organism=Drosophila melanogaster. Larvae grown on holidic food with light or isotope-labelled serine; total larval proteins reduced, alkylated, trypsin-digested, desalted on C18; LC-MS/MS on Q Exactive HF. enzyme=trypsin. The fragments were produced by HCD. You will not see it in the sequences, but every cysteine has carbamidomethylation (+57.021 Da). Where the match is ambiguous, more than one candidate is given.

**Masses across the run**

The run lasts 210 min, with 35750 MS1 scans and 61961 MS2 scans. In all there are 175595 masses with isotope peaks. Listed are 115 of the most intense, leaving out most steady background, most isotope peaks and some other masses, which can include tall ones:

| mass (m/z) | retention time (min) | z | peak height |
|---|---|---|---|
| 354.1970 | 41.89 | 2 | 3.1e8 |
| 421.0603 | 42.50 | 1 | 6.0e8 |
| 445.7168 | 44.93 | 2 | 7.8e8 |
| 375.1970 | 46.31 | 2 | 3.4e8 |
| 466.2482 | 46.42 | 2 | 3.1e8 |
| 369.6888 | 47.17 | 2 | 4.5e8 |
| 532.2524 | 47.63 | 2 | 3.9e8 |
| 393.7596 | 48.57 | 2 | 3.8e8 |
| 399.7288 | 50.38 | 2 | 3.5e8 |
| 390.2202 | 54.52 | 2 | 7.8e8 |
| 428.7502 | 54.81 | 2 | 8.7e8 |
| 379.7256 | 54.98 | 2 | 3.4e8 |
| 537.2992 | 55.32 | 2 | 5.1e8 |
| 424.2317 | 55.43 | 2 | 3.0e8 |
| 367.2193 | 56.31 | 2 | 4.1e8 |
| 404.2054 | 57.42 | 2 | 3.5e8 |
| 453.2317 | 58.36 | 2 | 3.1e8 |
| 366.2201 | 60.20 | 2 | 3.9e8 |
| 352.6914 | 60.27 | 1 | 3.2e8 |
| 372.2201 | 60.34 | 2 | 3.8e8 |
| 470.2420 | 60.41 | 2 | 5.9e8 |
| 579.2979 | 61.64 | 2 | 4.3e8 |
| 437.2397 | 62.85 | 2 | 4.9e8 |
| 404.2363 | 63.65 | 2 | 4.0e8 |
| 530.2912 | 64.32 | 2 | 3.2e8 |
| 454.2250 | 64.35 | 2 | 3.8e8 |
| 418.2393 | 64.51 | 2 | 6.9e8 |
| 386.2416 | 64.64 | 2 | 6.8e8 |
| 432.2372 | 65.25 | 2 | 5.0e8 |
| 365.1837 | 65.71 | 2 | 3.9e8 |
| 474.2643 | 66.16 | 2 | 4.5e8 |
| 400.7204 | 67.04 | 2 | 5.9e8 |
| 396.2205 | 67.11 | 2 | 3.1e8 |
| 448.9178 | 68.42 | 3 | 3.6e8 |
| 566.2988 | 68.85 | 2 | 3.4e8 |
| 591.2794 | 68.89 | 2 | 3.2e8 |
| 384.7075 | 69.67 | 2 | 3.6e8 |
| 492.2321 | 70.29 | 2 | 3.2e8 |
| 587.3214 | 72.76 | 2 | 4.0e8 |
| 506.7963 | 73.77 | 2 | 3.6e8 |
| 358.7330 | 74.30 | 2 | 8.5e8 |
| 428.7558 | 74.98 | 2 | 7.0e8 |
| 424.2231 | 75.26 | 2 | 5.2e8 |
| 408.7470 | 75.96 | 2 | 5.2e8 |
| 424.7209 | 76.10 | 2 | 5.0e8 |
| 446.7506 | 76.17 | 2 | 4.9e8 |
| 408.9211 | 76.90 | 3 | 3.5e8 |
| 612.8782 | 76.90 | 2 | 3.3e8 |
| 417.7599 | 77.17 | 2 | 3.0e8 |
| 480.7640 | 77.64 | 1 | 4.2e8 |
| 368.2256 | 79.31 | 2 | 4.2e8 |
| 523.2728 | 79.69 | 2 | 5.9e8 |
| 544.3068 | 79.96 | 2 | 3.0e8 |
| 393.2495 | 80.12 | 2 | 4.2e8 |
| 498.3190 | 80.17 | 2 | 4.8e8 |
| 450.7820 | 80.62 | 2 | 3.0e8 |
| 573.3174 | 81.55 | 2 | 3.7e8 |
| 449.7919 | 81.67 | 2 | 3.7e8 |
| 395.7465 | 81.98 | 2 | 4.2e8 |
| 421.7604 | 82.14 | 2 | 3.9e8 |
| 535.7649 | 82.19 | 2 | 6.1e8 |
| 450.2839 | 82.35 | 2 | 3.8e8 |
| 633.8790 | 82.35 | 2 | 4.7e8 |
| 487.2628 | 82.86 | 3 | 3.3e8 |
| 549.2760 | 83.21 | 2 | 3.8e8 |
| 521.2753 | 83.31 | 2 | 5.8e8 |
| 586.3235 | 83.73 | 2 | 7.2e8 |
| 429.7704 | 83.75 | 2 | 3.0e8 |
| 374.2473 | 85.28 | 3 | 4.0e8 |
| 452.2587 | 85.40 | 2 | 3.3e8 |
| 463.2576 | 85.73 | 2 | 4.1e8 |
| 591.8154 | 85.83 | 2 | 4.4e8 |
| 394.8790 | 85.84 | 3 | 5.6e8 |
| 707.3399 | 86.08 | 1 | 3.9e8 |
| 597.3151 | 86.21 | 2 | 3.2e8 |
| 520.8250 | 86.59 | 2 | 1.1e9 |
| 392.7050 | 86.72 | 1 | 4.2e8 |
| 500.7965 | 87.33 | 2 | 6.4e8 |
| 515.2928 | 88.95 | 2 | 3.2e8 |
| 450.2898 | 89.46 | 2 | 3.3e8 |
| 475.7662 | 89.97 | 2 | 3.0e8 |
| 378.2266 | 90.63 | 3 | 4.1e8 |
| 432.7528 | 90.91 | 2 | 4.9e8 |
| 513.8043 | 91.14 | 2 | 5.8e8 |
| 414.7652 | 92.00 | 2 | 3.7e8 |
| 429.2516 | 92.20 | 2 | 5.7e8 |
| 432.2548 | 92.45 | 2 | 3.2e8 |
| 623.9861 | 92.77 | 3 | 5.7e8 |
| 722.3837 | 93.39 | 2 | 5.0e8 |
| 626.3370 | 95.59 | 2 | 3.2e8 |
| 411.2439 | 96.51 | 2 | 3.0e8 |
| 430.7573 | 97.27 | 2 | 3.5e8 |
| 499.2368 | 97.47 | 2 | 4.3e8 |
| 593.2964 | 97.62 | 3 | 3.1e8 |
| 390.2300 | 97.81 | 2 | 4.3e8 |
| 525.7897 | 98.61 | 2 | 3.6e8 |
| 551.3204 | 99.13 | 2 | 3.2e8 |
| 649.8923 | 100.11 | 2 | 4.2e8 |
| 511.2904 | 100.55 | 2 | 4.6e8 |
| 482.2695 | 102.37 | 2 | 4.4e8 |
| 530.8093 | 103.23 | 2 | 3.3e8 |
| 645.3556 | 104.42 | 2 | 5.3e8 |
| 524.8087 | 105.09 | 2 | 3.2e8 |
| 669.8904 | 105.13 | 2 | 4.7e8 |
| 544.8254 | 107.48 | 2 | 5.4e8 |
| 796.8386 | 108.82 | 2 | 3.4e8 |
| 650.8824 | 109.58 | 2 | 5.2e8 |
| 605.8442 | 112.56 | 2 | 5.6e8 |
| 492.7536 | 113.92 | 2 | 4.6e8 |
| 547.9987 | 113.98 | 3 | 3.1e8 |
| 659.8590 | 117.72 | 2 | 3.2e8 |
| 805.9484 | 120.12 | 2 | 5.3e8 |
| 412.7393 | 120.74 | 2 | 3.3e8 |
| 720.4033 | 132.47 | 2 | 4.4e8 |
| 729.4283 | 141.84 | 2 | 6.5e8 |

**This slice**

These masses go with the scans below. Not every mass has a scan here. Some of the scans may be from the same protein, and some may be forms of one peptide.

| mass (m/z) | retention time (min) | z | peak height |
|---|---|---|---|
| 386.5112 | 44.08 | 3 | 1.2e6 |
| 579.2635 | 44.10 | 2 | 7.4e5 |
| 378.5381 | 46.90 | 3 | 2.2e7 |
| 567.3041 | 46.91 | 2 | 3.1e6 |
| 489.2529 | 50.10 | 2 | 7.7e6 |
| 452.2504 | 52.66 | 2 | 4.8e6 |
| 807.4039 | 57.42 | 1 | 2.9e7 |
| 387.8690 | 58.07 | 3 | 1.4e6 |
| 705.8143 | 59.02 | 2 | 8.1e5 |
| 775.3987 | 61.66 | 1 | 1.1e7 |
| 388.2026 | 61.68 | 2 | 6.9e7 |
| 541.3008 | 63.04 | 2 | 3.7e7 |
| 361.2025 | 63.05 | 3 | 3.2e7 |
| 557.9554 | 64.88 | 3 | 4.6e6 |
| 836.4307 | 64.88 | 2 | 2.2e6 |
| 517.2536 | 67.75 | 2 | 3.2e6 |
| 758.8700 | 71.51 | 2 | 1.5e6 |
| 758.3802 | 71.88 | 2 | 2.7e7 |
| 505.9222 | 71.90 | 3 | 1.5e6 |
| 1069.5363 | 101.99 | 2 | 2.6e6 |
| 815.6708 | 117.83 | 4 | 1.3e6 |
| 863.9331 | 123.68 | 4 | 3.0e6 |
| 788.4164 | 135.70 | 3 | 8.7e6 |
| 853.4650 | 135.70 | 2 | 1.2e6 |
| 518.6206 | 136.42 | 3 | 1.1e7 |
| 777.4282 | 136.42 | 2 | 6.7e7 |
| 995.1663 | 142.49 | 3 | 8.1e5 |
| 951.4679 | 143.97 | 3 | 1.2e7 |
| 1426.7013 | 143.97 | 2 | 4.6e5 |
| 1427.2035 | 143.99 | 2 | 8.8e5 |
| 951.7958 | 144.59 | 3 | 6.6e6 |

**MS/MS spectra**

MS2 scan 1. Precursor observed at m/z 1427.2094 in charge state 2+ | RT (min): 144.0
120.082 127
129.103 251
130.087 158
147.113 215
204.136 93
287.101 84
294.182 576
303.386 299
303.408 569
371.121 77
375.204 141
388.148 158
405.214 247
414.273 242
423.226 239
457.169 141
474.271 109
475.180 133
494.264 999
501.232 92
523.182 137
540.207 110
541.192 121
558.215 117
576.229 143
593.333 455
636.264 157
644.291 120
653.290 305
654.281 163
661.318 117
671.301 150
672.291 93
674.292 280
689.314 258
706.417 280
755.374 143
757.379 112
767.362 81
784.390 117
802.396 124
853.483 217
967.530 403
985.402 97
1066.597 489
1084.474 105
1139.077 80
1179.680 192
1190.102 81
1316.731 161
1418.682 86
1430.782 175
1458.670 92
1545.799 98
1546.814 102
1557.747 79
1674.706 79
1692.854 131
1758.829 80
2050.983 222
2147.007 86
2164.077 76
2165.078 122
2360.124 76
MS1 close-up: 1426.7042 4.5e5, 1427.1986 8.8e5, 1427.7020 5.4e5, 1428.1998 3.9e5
Shortlist:
1. STNGDTLLGGEDFDNHIVNFLVAEFK selected as M+1 (prob. 0.90)
What each peak is: 147.11 [y1], 294.18 [y2], 423.23 [y3], 494.26 [y4], 593.33 [y5], 706.42 [y6], 853.48 [y7], 967.53 [y8], 1066.60 [y9], 1179.68 [y10], 1316.73 [y11], 1430.78 [y12], 1545.80 [y13], 2050.98 [y18], 2164.08 [y19], 1139.08 [y20^2], 475.18 [b5], 576.23 [b6], 689.31 [b7], 802.40 [b8], 129.10 [y1-18], 130.09 [y1-17], 405.21 [y3-18], 457.17 [b5-18], 558.22 [b6-18], 671.30 [b7-18], 672.29 [b7-17], 784.39 [b8-18], 661.32 [a7], 287.10 [internal-NGD], 375.20 [internal-NFL], 388.15 [internal-TNGD], 474.27 [internal-IVNF], 120.08 [Imm-F], 1546.81 [y13 isotope], 2165.08 [y19 isotope]

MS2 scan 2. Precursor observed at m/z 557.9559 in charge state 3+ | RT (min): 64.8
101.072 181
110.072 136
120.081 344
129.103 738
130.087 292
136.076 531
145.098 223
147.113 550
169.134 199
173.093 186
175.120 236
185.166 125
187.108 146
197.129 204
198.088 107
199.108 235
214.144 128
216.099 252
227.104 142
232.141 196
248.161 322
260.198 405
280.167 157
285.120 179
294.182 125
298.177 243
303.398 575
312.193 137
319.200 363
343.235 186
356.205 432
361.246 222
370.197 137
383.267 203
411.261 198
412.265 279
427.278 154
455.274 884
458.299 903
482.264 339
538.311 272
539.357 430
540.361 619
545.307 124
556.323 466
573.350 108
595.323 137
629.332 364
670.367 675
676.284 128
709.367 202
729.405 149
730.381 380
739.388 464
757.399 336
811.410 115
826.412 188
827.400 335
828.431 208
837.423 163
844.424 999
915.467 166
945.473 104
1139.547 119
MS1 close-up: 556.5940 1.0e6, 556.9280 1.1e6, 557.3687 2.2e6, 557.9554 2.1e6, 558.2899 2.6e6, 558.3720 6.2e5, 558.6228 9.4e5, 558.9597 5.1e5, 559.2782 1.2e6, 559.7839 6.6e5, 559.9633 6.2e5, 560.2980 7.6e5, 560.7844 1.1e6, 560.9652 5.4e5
Shortlist:
1. RQAVTNSANTFYATK (prob. 0.99)
What each peak is: 147.11 [y1], 248.16 [y2], 319.20 [y3], 482.26 [y4], 629.33 [y5], 730.38 [y6], 844.42 [y7], 915.47 [y8], 356.21 [b3], 455.27 [b4], 556.32 [b5], 670.37 [b6], 757.40 [b7], 828.43 [b8], 129.10 [y1-18], 130.09 [y1-17], 826.41 [y7-18], 827.40 [y7-17], 538.31 [b5-18], 739.39 [b7-18], 370.20 [b7-18^2], 811.41 [b8-17], 427.28 [a4], 729.41 [a7], 145.10 [internal-AT-28], 173.09 [internal-AT], 198.09 [internal-TN-18], 216.10 [internal-TN], 101.07 [Imm-Q], 120.08 [Imm-F], 136.08 [Imm-Y]

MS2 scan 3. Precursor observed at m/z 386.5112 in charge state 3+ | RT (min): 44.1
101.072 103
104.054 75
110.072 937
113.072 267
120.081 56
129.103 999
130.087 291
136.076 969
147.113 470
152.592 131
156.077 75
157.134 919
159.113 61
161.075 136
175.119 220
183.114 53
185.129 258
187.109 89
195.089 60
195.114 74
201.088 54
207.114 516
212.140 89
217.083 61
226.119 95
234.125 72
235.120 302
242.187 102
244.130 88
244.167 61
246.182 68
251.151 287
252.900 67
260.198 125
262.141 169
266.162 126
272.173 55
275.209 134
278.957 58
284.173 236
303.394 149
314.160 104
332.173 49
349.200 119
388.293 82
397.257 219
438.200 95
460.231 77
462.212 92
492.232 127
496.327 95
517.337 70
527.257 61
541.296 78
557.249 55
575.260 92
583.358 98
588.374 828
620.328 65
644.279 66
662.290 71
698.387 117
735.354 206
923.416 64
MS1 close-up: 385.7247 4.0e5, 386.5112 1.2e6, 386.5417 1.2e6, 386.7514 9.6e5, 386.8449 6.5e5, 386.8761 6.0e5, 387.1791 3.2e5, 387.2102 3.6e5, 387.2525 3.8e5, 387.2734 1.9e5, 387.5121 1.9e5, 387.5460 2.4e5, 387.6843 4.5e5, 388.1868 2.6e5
Shortlist:
1. AYGMDKTEDK (prob. 0.99)
What each peak is: 147.11 [y1], 262.14 [y2], 492.23 [y4], 620.33 [y5], 735.35 [y6], 923.42 [y8], 462.21 [y8^2], 129.10 [y1-18], 130.09 [y1-17], 244.13 [y2-18], 207.11 [a2], 104.05 [Imm-M], 136.08 [Imm-Y]

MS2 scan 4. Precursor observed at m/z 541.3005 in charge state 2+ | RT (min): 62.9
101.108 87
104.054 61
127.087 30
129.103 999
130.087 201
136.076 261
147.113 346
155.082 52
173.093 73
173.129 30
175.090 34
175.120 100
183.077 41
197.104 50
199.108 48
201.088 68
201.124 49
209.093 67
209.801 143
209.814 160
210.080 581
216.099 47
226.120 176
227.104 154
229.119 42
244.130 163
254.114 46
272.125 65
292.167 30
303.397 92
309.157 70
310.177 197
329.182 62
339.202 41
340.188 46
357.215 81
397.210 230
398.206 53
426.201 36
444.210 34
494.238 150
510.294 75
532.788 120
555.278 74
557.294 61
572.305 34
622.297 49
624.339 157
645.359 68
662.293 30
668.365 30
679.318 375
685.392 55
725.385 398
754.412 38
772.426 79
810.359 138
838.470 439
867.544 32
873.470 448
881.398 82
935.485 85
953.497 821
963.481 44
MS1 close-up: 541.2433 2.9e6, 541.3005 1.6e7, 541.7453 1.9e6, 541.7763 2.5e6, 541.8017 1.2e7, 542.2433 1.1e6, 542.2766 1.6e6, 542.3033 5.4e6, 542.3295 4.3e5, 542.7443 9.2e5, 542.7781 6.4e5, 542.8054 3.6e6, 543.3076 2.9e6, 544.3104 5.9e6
Shortlist:
1. KDITNLSYK (prob. 0.99)
What each peak is: 147.11 [y1], 310.18 [y2], 397.21 [y3], 510.29 [y4], 624.34 [y5], 725.39 [y6], 838.47 [y7], 953.50 [y8], 244.13 [b2], 357.22 [b3], 572.31 [b5], 685.39 [b6], 772.43 [b7], 935.49 [b8], 129.10 [y1-18], 130.09 [y1-17], 292.17 [y2-18], 226.12 [b2-18], 227.10 [b2-17], 339.20 [b3-18], 340.19 [b3-17], 555.28 [b5-17], 668.37 [b6-17], 754.41 [b7-18], 101.11 [a1], 532.79 [precursor-17^2], 173.13 [internal-LS-28], 201.12 [internal-LS], 216.10 [internal-TN], 229.12 [internal-DI], 329.18 [internal-ITN], 444.21 [internal-DITN], 136.08 [Imm-Y]
Probable second peptide in the scan: EAAMGQGFDR/2 at m/z 541.24, with 175.12 [y1], 201.09 [b2], 272.13 [b3], 494.24 [y4], 622.30 [y5], 679.32 [y6], 810.36 [y7], 881.40 [y8]

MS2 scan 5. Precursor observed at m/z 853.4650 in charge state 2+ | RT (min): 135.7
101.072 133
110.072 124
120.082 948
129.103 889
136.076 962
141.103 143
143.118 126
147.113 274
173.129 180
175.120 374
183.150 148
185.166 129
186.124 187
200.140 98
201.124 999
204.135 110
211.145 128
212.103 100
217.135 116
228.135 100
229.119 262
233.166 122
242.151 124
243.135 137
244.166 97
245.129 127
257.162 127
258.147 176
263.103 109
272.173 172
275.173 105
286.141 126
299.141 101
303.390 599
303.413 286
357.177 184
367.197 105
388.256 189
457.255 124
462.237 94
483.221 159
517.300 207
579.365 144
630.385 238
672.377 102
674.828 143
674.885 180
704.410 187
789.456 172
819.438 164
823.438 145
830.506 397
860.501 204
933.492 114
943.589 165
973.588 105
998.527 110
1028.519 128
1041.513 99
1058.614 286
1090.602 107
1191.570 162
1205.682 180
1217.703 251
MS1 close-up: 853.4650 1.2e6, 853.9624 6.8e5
Shortlist:
1. DLGGGTFDISILEIQK (prob. 0.90)
What each peak is: 147.11 [y1], 275.17 [y2], 388.26 [y3], 517.30 [y4], 630.39 [y5], 830.51 [y7], 943.59 [y8], 1058.61 [y9], 1205.68 [y10], 229.12 [b2], 286.14 [b3], 129.10 [y1-18], 257.16 [y2-18], 483.22 [b6-18], 201.12 [a2], 258.15 [a3], 228.14 [internal-LGG], 101.07 [Imm-Q], 120.08 [Imm-F]

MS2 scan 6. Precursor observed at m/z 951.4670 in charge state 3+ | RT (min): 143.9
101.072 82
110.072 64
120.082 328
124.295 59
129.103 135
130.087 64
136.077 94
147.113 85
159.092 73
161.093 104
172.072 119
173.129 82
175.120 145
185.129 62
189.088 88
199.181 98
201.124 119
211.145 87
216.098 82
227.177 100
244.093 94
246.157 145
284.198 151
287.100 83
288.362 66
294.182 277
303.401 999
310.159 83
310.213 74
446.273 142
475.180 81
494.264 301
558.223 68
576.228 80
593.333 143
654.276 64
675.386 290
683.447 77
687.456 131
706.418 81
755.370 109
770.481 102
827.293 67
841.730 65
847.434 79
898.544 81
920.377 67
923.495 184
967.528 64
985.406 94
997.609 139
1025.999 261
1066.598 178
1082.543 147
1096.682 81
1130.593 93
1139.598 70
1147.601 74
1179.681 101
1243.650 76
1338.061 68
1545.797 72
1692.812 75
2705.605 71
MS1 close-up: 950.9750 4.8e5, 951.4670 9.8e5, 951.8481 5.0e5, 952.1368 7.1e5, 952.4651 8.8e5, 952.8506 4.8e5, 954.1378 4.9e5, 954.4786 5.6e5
Shortlist:
1. STNGDTLLGGEDFDNHIVNFLVAEFK (prob. 0.99)
What each peak is: 147.11 [y1], 294.18 [y2], 494.26 [y4], 593.33 [y5], 706.42 [y6], 967.53 [y8], 1066.60 [y9], 1179.68 [y10], 1026.00 [y18^2], 1082.54 [y19^2], 189.09 [b2], 475.18 [b5], 576.23 [b6], 129.10 [y1-18], 130.09 [y1-17], 558.22 [b6-18], 161.09 [a2], 244.09 [internal-GGE], 284.20 [internal-LLG], 287.10 [internal-NGD], 110.07 [Imm-H], 120.08 [Imm-F]

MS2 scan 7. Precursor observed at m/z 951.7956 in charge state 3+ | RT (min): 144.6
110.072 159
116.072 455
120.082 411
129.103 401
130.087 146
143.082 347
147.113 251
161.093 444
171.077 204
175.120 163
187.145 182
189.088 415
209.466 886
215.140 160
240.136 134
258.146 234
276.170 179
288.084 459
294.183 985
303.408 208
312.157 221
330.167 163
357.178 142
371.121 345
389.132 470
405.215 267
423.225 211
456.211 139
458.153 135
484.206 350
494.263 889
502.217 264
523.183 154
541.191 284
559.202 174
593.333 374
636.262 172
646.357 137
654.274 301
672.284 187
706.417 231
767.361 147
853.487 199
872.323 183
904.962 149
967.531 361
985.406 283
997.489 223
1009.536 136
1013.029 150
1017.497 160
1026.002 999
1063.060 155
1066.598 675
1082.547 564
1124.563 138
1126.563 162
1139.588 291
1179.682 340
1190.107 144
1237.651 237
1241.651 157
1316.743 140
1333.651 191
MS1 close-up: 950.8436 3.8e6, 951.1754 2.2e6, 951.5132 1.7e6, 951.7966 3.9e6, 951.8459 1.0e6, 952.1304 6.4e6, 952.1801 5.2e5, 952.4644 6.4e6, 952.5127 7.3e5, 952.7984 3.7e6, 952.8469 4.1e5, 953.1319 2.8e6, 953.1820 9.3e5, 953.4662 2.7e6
Compared with scan 6, this peptide measures about 0.99 Da heavier. The peaks in common include that scan's y4, y5, y6, y8, y9, y10, y18^2 and y19^2.
Shortlist:
1. STN(+0.98)GDTLLGGEDFDNHIVNFLVAEFK (prob. 0.90)
What each peak is: 147.11 [y1], 294.18 [y2], 423.23 [y3], 494.26 [y4], 593.33 [y5], 706.42 [y6], 853.49 [y7], 967.53 [y8], 1066.60 [y9], 1179.68 [y10], 1316.74 [y11], 997.49 [y17^2], 1026.00 [y18^2], 1082.55 [y19^2], 189.09 [b2], 129.10 [y1-18], 130.09 [y1-17], 276.17 [y2-18], 405.22 [y3-18], 1017.50 [y18-17^2], 171.08 [b2-18], 458.15 [b5-18], 559.20 [b6-18], 672.28 [b7-18], 161.09 [a2], 187.15 [internal-TL-28], 215.14 [internal-TL], 288.08 [internal-N(+0.98)GD], 312.16 [internal-DTL-18], 330.17 [internal-DTL], 357.18 [internal-LGGE], 389.13 [internal-TN(+0.98)GD], 110.07 [Imm-H], 120.08 [Imm-F]

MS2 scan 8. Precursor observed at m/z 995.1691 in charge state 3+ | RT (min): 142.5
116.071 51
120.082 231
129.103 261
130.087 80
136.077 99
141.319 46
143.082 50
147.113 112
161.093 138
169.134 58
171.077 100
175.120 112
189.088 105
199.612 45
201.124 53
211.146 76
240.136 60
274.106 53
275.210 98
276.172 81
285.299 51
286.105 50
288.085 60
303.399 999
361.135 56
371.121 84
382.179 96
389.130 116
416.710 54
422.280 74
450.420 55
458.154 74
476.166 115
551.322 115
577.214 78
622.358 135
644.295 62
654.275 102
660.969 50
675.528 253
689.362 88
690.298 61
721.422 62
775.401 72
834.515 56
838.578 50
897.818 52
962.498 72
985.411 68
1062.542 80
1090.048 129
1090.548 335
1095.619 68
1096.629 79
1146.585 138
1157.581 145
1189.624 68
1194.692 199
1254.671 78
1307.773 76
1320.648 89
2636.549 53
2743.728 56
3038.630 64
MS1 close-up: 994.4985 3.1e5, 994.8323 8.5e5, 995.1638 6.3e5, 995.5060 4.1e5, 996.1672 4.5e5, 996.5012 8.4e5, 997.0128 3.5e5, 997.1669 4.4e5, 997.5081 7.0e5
Shortlist:
1. STN(+0.98)GDTLLGGEDFDNHIVNFLVAEFKK selected as M+2 (prob. 0.90)
What each peak is: 147.11 [y1], 275.21 [y2], 422.28 [y3], 551.32 [y4], 622.36 [y5], 721.42 [y6], 834.52 [y7], 1095.62 [y9], 1194.69 [y10], 1307.77 [y11], 1090.05 [y19^2], 1146.59 [y20^2], 189.09 [b2], 361.14 [b4], 476.17 [b5], 577.21 [b6], 690.30 [b7], 129.10 [y1-18], 130.09 [y1-17], 171.08 [b2-18], 286.11 [b3-18], 458.15 [b5-18], 161.09 [a2], 274.11 [internal-TN(+0.98)G], 288.09 [internal-N(+0.98)GD], 389.13 [internal-TN(+0.98)GD], 120.08 [Imm-F], 1090.55 [y19^2 isotope], 1096.63 [y9 isotope]

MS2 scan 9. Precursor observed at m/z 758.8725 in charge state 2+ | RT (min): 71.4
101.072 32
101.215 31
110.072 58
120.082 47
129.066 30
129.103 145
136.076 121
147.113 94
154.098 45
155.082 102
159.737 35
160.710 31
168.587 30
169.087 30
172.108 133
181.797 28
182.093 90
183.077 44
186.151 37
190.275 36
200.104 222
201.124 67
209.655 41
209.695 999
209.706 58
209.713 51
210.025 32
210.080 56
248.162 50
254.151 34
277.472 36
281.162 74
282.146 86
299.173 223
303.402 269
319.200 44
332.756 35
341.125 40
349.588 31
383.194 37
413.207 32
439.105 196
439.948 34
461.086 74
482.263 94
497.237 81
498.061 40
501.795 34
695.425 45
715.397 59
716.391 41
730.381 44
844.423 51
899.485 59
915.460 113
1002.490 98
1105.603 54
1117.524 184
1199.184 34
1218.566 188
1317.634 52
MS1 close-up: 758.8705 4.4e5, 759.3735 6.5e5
Relative to scan 2, the neutral mass is about 155.12 Da lighter. Shared peaks include scan 2's y1, y2, y3, y4, y6, y7 and y8.
Shortlist:
1. QAVTN(+0.98)SANTFYATK (prob. 0.99)
What each peak is: 147.11 [y1], 248.16 [y2], 319.20 [y3], 482.26 [y4], 730.38 [y6], 844.42 [y7], 915.46 [y8], 1002.49 [y9], 1117.52 [y10], 1218.57 [y11], 1317.63 [y12], 200.10 [b2], 299.17 [b3], 129.10 [y1-18], 182.09 [b2-18], 183.08 [b2-17], 281.16 [b3-18], 282.15 [b3-17], 383.19 [b4-17], 497.24 [b5-18], 101.07 [a1], 172.11 [a2], 201.12 [internal-VT], 120.08 [Imm-F], 136.08 [Imm-Y]

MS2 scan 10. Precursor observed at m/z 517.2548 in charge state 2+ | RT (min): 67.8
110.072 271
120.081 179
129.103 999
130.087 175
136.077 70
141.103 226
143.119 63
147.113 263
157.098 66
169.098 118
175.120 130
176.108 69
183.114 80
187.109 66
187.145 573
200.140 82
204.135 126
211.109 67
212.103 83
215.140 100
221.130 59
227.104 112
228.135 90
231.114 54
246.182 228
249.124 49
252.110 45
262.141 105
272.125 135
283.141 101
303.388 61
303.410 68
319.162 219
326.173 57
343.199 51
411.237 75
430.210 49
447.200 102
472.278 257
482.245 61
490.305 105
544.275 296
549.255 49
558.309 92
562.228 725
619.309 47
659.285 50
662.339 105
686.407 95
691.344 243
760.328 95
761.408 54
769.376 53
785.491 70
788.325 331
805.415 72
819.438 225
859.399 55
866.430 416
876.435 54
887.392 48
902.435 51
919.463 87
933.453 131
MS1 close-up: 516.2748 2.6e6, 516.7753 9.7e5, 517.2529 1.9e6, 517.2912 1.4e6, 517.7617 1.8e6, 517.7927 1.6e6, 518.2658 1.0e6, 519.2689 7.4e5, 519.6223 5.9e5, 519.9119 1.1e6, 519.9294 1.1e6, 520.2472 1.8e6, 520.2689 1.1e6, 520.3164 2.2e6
Shortlist:
1. (+27.99)-RFDDPEVK (prob. 0.70)
2. something else (prob. 0.30)
What each peak is: 147.11 [y1], 246.18 [y2], 472.28 [y4], 447.20 [b3], 562.23 [b4], 659.29 [b5], 788.33 [b6], 887.39 [b7], 129.10 [y1-18], 130.09 [y1-17], 760.33 [a6], 859.40 [a7], 326.17 [internal-PEV], 120.08 [Imm-F]

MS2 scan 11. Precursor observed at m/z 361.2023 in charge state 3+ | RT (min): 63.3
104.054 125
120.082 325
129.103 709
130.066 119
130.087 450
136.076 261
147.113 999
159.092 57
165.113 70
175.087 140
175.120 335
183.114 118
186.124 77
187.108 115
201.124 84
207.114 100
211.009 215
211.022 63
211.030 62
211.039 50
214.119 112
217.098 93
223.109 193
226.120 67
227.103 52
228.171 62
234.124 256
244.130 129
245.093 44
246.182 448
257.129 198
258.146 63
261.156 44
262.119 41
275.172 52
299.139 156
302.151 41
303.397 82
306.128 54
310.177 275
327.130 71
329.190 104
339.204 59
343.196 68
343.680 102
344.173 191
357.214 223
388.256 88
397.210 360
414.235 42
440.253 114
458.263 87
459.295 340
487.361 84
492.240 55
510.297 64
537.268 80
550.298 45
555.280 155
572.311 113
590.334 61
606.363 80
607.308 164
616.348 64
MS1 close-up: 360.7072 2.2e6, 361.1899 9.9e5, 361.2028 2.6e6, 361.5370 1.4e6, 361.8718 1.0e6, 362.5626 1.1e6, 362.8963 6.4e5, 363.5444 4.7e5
Same neutral mass as scan 4, in a different charge state and at about the same time. Shared peaks include scan 4's b2, b3, b5, y1, y2, y3 and y4.
Shortlist:
1. KDITNLSYK (prob. 0.99)
What each peak is: 147.11 [y1], 310.18 [y2], 397.21 [y3], 510.30 [y4], 244.13 [b2], 357.21 [b3], 458.26 [b4], 572.31 [b5], 343.20 [b6^2], 129.10 [y1-18], 130.09 [y1-17], 607.31 [y5-17], 226.12 [b2-18], 227.10 [b2-17], 339.20 [b3-18], 440.25 [b4-18], 555.28 [b5-17], 136.08 [Imm-Y]

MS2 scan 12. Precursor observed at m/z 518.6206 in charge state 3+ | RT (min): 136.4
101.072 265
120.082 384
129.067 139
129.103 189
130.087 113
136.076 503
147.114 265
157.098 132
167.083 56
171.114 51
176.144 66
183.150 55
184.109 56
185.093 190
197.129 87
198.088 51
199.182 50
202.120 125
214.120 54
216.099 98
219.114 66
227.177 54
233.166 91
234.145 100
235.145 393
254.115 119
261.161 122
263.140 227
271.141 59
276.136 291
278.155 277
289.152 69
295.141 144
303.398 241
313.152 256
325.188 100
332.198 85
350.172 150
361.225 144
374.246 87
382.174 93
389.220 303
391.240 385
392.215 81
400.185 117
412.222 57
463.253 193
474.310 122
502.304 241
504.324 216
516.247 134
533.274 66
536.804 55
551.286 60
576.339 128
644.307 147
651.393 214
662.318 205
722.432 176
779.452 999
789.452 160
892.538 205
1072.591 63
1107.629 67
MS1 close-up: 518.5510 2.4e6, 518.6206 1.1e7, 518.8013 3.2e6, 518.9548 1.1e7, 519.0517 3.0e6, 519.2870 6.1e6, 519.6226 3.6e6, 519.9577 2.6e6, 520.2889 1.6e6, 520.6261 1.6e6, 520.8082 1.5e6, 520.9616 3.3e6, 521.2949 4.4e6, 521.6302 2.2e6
Shortlist:
1. VYSPSQIGAFILMK (prob. 0.99)
What each peak is: 147.11 [y1], 278.16 [y2], 391.24 [y3], 504.32 [y4], 651.39 [y5], 722.43 [y6], 779.45 [y7], 892.54 [y8], 1107.63 [y10], 263.14 [b2], 350.17 [b3], 662.32 [b6], 129.10 [y1-18], 130.09 [y1-17], 516.25 [b5-18], 644.31 [b6-18], 235.15 [a2], 129.07 [internal-GA], 157.10 [internal-SP-28], 167.08 [internal-SP-18], 171.11 [internal-IG], 185.09 [internal-SP], 198.09 [internal-SQ-18], 199.18 [internal-IL-28], 216.10 [internal-SQ], 219.11 [internal-AF], 227.18 [internal-IL], 233.17 [internal-FI-28], 261.16 [internal-FI], 276.14 [internal-GAF], 295.14 [internal-PSQ-18], 313.15 [internal-PSQ], 332.20 [internal-AFI], 374.25 [internal-FIL], 389.22 [internal-IGAF], 400.19 [internal-SPSQ], 101.07 [Imm-Q], 120.08 [Imm-F], 136.08 [Imm-Y]

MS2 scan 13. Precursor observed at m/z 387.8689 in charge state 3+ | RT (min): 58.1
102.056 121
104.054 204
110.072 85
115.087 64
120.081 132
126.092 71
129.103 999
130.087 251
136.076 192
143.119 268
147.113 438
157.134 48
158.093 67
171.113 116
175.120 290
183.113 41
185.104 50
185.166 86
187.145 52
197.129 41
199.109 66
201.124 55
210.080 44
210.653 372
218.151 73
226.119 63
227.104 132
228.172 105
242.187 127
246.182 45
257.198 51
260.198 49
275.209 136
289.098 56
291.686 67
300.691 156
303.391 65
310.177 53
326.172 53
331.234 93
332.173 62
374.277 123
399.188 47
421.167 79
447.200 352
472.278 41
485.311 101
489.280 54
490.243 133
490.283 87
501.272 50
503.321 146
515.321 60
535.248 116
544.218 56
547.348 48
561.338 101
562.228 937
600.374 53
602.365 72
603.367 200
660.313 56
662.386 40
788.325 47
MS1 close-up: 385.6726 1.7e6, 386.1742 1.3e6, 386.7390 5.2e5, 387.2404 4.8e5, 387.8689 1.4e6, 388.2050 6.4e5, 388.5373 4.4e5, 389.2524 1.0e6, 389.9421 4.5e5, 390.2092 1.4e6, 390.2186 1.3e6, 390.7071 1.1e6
Shortlist:
1. (+27.99)-RFDDPEVKK (prob. 0.85)
2. something else (prob. 0.15)
What each peak is: 147.11 [y1], 275.21 [y2], 374.28 [y3], 503.32 [y4], 600.37 [y5], 300.69 [y5^2], 185.10 [b1], 332.17 [b2], 447.20 [b3], 562.23 [b4], 788.33 [b6], 129.10 [y1-18], 130.09 [y1-17], 257.20 [y2-18], 485.31 [y4-18], 291.69 [y5-18^2], 544.22 [b4-18], 326.17 [internal-PEV], 102.06 [Imm-E], 120.08 [Imm-F]

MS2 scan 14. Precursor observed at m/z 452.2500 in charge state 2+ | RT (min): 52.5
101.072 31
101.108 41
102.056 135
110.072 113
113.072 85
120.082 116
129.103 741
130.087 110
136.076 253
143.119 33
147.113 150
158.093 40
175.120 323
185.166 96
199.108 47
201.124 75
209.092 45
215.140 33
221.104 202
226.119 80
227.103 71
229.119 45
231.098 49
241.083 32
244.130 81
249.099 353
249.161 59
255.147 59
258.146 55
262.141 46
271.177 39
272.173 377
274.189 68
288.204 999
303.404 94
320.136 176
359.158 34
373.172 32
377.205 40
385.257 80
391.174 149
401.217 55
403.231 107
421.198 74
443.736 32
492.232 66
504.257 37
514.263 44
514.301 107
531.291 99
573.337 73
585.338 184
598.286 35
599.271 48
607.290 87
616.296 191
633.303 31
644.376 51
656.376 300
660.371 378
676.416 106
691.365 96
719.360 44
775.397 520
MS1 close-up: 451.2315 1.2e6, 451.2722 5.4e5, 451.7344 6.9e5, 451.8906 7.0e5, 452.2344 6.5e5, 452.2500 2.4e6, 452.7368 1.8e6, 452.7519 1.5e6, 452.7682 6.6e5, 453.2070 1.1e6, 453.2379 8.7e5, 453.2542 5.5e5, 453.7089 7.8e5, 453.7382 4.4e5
Shortlist:
1. KDSGIDIR (prob. 0.99)
What each peak is: 175.12 [y1], 288.20 [y2], 403.23 [y3], 573.34 [y5], 660.37 [y6], 775.40 [y7], 244.13 [b2], 616.30 [b6], 158.09 [y1-17], 271.18 [y2-17], 226.12 [b2-18], 227.10 [b2-17], 598.29 [b6-18], 599.27 [b6-17], 101.11 [a1], 443.74 [precursor-17^2], 258.15 [internal-SGI], 373.17 [internal-DSGI]

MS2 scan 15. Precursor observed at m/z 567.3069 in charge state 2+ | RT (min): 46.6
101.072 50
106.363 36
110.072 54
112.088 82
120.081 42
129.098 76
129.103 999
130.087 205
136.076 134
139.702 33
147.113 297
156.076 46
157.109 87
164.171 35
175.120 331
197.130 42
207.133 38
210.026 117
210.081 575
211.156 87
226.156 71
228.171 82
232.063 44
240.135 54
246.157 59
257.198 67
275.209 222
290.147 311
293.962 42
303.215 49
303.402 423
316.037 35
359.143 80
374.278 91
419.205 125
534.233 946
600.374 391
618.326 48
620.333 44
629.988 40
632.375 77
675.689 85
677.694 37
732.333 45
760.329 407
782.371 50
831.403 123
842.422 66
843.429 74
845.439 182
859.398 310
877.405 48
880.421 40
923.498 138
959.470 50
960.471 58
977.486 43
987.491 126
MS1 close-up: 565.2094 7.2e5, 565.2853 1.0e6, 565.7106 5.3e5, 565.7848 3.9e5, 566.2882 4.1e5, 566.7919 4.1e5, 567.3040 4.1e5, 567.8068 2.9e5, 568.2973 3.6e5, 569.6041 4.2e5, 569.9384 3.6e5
Compared with scan 13, the neutral mass is about 27.99 Da lighter. The peaks in common include scan 13's y1, y2, y3 and y5. Shifted by that mass: scan 13's b3 to 419.21, b4 to 534.23, b6 to 760.33.
Shortlist:
1. RFDDPEVKK (prob. 0.90)
What each peak is: 147.11 [y1], 275.21 [y2], 374.28 [y3], 600.37 [y5], 419.21 [b3], 534.23 [b4], 760.33 [b6], 859.40 [b7], 987.49 [b8], 129.10 [y1-18], 130.09 [y1-17], 257.20 [y2-18], 960.47 [y8-17], 732.33 [a6], 831.40 [a7], 112.09 [Imm-R-17], 120.08 [Imm-F]

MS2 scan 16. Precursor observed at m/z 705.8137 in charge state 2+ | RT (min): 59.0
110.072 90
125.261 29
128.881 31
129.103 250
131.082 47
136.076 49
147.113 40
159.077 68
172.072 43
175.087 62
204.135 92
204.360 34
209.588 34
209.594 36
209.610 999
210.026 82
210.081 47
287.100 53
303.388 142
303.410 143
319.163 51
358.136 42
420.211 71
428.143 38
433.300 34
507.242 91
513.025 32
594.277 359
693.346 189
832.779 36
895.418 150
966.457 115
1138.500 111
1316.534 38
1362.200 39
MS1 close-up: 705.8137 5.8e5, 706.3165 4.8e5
Shortlist:
1. ASNGDAW(+15.99)VSSTDGK (prob. 0.90)
What each peak is: 147.11 [y1], 204.14 [y2], 319.16 [y3], 420.21 [y4], 507.24 [y5], 594.28 [y6], 693.35 [y7], 895.42 [y8], 966.46 [y9], 1138.50 [y11], 159.08 [b2], 129.10 [y1-18], 428.14 [b5-17], 131.08 [a2], 287.10 [internal-NGD], 358.14 [internal-NGDA]

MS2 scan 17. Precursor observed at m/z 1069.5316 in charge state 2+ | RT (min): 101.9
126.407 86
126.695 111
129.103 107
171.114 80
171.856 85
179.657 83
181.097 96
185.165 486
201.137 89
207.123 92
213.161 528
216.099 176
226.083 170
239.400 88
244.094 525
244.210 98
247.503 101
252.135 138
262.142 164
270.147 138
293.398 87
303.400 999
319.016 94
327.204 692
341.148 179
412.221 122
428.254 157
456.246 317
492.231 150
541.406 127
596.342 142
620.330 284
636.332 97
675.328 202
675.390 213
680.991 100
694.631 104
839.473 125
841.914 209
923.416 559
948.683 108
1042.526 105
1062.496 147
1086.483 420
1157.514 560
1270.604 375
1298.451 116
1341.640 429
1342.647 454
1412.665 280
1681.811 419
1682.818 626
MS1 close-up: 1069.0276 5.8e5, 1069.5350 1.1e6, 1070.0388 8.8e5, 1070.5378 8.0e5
Shortlist:
1. VINEPTAAALAYGMDKTEDK selected as M+1 (prob. 0.99)
What each peak is: 262.14 [y2], 492.23 [y4], 620.33 [y5], 923.42 [y8], 1086.48 [y9], 1157.51 [y10], 1270.60 [y11], 1341.64 [y12], 1412.67 [y13], 1681.81 [y16], 213.16 [b2], 327.20 [b3], 456.25 [b4], 129.10 [y1-18], 636.33 [b6-18], 185.17 [a2], 428.25 [a4], 216.10 [internal-NE-28], 226.08 [internal-NE-18], 244.09 [internal-NE], 252.14 [internal-PTA-18], 270.15 [internal-PTA], 341.15 [internal-NEP], 412.22 [internal-PTAAA], 1342.65 [y12 isotope], 1682.82 [y16 isotope]

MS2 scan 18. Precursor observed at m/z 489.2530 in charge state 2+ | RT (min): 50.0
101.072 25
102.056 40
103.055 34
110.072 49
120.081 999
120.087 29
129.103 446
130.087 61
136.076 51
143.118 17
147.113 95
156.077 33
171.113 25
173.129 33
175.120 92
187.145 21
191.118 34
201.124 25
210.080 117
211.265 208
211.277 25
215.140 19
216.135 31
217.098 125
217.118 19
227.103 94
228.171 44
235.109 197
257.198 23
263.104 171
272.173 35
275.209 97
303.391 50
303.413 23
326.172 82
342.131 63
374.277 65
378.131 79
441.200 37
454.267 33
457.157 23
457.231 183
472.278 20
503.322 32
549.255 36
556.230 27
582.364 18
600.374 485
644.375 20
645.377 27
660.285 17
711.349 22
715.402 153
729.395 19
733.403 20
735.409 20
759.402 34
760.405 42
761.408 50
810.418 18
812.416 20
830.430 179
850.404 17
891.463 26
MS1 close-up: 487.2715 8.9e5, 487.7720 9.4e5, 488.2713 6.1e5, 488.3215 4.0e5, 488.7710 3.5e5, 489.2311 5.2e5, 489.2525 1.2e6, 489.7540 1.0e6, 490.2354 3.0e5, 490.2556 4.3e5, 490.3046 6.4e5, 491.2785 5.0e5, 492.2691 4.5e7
Compared with scan 15, this peptide measures about 156.11 Da lighter. Shared peaks include that scan's y1, y2, y3 and y5. Moved by the same mass: that scan's b3 to 263.10 (b2 here), b4 to 378.13 (b3 here).
Shortlist:
1. FDDPEVKK (prob. 0.99)
What each peak is: 147.11 [y1], 275.21 [y2], 374.28 [y3], 503.32 [y4], 600.37 [y5], 715.40 [y6], 830.43 [y7], 263.10 [b2], 378.13 [b3], 129.10 [y1-18], 130.09 [y1-17], 257.20 [y2-18], 582.36 [y5-18], 812.42 [y7-18], 235.11 [a2], 227.10 [internal-PE], 228.17 [internal-VK], 326.17 [internal-PEV], 342.13 [internal-DPE], 441.20 [internal-DPEV], 454.27 [internal-PEVK], 457.16 [internal-DDPE], 102.06 [Imm-E], 120.08 [Imm-F]

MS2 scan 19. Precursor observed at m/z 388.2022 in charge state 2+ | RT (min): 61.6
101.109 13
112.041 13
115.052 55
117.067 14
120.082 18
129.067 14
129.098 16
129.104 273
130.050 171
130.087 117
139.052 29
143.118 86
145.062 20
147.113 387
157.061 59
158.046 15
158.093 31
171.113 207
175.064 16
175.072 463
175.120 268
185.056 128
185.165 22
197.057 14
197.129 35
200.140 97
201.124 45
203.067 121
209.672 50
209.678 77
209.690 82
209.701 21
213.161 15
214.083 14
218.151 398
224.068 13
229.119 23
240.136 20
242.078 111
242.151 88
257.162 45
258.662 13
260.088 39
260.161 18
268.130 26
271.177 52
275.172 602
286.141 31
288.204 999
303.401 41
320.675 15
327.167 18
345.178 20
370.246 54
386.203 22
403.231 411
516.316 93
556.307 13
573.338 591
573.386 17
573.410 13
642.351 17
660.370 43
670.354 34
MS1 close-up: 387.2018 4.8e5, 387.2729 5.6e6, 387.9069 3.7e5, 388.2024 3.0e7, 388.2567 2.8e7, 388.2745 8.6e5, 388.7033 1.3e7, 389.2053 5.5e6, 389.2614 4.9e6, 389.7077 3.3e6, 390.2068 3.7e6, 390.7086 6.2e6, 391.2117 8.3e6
Against scan 14, the neutral mass is about 128.10 Da lighter. Recurring here: that scan's y1, y2, y3, y5 and y6.
Shortlist:
1. DSGIDIR (prob. 0.99)
What each peak is: 175.12 [y1], 288.20 [y2], 403.23 [y3], 516.32 [y4], 258.66 [y4^2], 573.34 [y5], 660.37 [y6], 203.07 [b2], 260.09 [b3], 158.09 [y1-17], 271.18 [y2-17], 386.20 [y3-17], 556.31 [y5-17], 185.06 [b2-18], 242.08 [b3-18], 175.07 [a2], 117.07 [internal-SG-28], 143.12 [internal-GI-28], 145.06 [internal-SG], 171.11 [internal-GI], 201.12 [internal-ID-28], 229.12 [internal-ID], 286.14 [internal-GID]

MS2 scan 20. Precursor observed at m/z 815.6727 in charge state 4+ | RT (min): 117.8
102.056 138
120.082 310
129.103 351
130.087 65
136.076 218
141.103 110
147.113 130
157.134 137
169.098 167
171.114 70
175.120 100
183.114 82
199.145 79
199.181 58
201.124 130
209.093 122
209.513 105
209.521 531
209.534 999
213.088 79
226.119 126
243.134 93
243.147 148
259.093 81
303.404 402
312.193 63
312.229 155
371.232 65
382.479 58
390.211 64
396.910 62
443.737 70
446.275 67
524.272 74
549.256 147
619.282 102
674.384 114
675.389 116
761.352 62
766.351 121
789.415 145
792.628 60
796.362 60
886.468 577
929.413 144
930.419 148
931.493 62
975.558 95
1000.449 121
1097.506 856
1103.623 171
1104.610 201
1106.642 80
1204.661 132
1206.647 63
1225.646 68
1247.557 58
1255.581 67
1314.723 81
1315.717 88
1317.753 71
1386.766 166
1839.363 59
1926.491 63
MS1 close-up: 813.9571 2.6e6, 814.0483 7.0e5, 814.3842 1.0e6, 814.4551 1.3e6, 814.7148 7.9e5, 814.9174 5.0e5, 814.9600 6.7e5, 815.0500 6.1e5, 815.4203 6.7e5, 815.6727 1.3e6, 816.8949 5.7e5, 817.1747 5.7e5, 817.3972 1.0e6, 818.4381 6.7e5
Shortlist:
1. MKETAEAYLNTPVKNAVVTVPAYFNDSQR selected as M+3 (prob. 0.80)
2. something else (prob. 0.20)
What each peak is: 175.12 [y1], 390.21 [y3], 619.28 [y5], 766.35 [y6], 929.41 [y7], 1000.45 [y8], 1097.51 [y9], 549.26 [y9^2], 761.35 [b7], 371.23 [internal-AVVT], 102.06 [Imm-E], 120.08 [Imm-F], 136.08 [Imm-Y], 930.42 [y7 isotope]

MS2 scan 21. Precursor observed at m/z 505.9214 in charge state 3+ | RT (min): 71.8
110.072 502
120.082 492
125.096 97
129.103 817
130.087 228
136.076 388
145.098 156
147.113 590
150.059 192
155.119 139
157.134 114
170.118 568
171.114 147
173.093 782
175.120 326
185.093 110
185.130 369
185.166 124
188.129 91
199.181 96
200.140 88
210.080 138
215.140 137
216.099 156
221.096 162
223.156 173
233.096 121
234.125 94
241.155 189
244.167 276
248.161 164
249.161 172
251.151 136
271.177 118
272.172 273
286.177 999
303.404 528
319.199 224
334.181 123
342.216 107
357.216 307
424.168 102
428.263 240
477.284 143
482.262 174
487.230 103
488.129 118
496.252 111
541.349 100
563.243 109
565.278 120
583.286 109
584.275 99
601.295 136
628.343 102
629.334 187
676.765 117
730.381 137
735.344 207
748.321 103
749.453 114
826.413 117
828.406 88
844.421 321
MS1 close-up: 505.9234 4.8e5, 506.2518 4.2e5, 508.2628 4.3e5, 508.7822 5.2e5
Compared with scan 9, this peptide measures about 0.99 Da lighter. Recurring here: scan 9's y1, y2, y3, y4, y6 and y7.
Shortlist:
1. QAVTNSANTFYATK (prob. 0.99)
What each peak is: 147.11 [y1], 248.16 [y2], 319.20 [y3], 482.26 [y4], 629.33 [y5], 730.38 [y6], 844.42 [y7], 601.30 [b6], 129.10 [y1-18], 130.09 [y1-17], 826.41 [y7-18], 496.25 [b5-18], 583.29 [b6-18], 271.18 [a3], 120.08 [Imm-F], 136.08 [Imm-Y]

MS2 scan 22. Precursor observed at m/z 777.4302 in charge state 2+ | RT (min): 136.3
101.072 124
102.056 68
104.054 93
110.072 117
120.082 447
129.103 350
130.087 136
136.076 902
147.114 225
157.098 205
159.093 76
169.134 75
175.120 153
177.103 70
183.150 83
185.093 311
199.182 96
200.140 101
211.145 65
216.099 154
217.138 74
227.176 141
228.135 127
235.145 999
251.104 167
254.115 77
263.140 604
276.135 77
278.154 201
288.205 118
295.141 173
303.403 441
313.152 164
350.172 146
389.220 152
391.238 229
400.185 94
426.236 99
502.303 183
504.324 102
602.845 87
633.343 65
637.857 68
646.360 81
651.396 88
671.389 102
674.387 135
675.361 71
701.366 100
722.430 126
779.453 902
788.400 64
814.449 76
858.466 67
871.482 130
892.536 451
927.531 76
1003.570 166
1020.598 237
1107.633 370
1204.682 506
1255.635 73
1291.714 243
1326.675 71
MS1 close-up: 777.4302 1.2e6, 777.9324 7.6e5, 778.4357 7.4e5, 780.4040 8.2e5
The same neutral mass as scan 12, at another charge and at about the same time. The peaks in common include that scan's y2, y3, y4, y5, y6, y7, y8 and y10.
Shortlist:
1. VYSPSQIGAFILMK (prob. 0.99)
What each peak is: 147.11 [y1], 278.15 [y2], 391.24 [y3], 504.32 [y4], 651.40 [y5], 722.43 [y6], 779.45 [y7], 892.54 [y8], 1020.60 [y9], 1107.63 [y10], 1204.68 [y11], 602.85 [y11^2], 1291.71 [y12], 646.36 [y12^2], 263.14 [b2], 350.17 [b3], 129.10 [y1-18], 130.09 [y1-17], 1003.57 [y9-17], 235.15 [a2], 157.10 [internal-SP-28], 185.09 [internal-SP], 199.18 [internal-IL-28], 216.10 [internal-SQ], 227.18 [internal-IL], 251.10 [internal-YS], 276.14 [internal-GAF], 295.14 [internal-PSQ-18], 313.15 [internal-PSQ], 389.22 [internal-IGAF], 400.19 [internal-SPSQ], 426.24 [internal-PSQI], 101.07 [Imm-Q], 104.05 [Imm-M], 120.08 [Imm-F], 136.08 [Imm-Y]

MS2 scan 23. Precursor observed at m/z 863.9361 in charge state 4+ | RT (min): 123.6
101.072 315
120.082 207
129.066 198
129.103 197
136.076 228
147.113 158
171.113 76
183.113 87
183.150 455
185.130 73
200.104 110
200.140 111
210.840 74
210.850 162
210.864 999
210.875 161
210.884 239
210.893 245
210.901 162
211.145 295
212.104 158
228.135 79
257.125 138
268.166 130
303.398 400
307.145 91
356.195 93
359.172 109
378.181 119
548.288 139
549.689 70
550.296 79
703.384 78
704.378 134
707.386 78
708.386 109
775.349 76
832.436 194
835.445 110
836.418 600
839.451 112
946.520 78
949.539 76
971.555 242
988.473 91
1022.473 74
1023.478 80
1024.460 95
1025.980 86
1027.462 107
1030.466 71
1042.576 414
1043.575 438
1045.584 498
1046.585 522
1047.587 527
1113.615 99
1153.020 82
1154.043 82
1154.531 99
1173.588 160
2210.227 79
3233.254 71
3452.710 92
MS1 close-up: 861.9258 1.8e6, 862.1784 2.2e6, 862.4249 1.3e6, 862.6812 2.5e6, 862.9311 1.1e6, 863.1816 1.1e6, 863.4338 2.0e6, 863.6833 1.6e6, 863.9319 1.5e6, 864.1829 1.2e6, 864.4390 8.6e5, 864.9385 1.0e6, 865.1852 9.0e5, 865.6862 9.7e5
Shortlist:
1. QAGVVPSHM(+15.99)SGASSMFRNLPGASNGISSQLRYK selected as M+2 (prob. 0.25)
2. QAGVVPSHMSGASSM(+15.99)FRNLPGASNGISSQLRYK selected as M+2 (prob. 0.25)
3. GKGGSMHM(+15.99)YAPNFYGGNGIVGAQVPLGAGVGLACK selected as M+1 (prob. 0.15)
4. something else (prob. 0.35)
What each peak is, taking the likeliest candidate: 147.11 [y1], 200.10 [b2], 257.13 [b3], 356.20 [b4], 129.10 [y1-18], 1027.46 [b20-17^2], 101.07 [a1], 120.08 [Imm-F], 136.08 [Imm-Y]

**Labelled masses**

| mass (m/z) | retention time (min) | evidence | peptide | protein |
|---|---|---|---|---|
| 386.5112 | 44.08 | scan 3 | AYGMDKTEDK | Hsc70-5 |
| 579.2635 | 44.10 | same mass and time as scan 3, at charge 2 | AYGMDKTEDK | Hsc70-5 |
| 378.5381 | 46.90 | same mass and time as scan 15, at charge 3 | RFDDPEVKK | Hsc70-5 |
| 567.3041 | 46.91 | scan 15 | RFDDPEVKK | Hsc70-5 |
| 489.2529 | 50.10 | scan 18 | FDDPEVKK | Hsc70-5 |
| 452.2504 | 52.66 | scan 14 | KDSGIDIR | Hsc70-5 |
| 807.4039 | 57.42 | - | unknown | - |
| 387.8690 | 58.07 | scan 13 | (+27.99)-RFDDPEVKK | Hsc70-5 |
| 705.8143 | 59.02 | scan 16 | ASNGDAW(+15.99)VSSTDGK | Hsc70-5 |
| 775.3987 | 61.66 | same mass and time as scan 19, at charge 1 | DSGIDIR | Hsc70-5 |
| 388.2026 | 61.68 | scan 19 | DSGIDIR | Hsc70-5 |
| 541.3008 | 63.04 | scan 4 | KDITNLSYK | Hsc70-5 |
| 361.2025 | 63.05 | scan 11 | KDITNLSYK | Hsc70-5 |
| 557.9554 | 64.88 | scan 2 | RQAVTNSANTFYATK | Hsc70-5 |
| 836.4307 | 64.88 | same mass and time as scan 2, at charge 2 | RQAVTNSANTFYATK | Hsc70-5 |
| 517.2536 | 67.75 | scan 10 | (+27.99)-RFDDPEVK (uncertain) | Hsc70-5, if the peptide is right |
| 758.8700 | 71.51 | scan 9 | QAVTN(+0.98)SANTFYATK | Hsc70-5 |
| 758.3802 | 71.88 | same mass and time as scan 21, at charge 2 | QAVTNSANTFYATK | Hsc70-5 |
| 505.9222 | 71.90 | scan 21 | QAVTNSANTFYATK | Hsc70-5 |
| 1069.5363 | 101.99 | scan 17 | VINEPTAAALAYGMDKTEDK selected as M+1 | Hsc70-5 |
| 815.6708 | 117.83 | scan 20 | MKETAEAYLNTPVKNAVVTVPAYFNDSQR selected as M+3 (uncertain) | Hsc70-5, if the peptide is right |
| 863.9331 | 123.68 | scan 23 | QAGVVPSHM(+15.99)SGASSMFRNLPGASNGISSQLRYK selected as M+2 (only a guess) | Hsc70-5, if the peptide is right |
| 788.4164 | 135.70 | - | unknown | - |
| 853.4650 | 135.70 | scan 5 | DLGGGTFDISILEIQK | Hsc70-5 |
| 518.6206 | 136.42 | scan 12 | VYSPSQIGAFILMK | Hsc70-5 |
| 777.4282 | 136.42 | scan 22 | VYSPSQIGAFILMK | Hsc70-5 |
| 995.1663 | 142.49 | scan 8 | STN(+0.98)GDTLLGGEDFDNHIVNFLVAEFKK selected as M+2 | Hsc70-5 |
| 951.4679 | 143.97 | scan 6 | STNGDTLLGGEDFDNHIVNFLVAEFK | Hsc70-5 |
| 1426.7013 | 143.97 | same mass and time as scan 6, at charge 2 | STNGDTLLGGEDFDNHIVNFLVAEFK | Hsc70-5 |
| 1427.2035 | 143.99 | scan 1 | STNGDTLLGGEDFDNHIVNFLVAEFK selected as M+1 | Hsc70-5 |
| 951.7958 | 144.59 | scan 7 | STN(+0.98)GDTLLGGEDFDNHIVNFLVAEFK | Hsc70-5 |

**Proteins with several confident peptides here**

- Scans 1, 2, 3, 4, 5, 6, 7, 8, 9, 11, 12, 13, 14, 15, 16, 17, 18, 19, 21 and 22: 14 peptides of Heat shock 70 kDa protein cognate 5 (Hsc70-5, P29845). These scans cover residues 106-120, 126-142, 146-173, 219-238, 244-259 and 266-299 of its 686 residues. Scans 10, 20 and 23 may belong here too.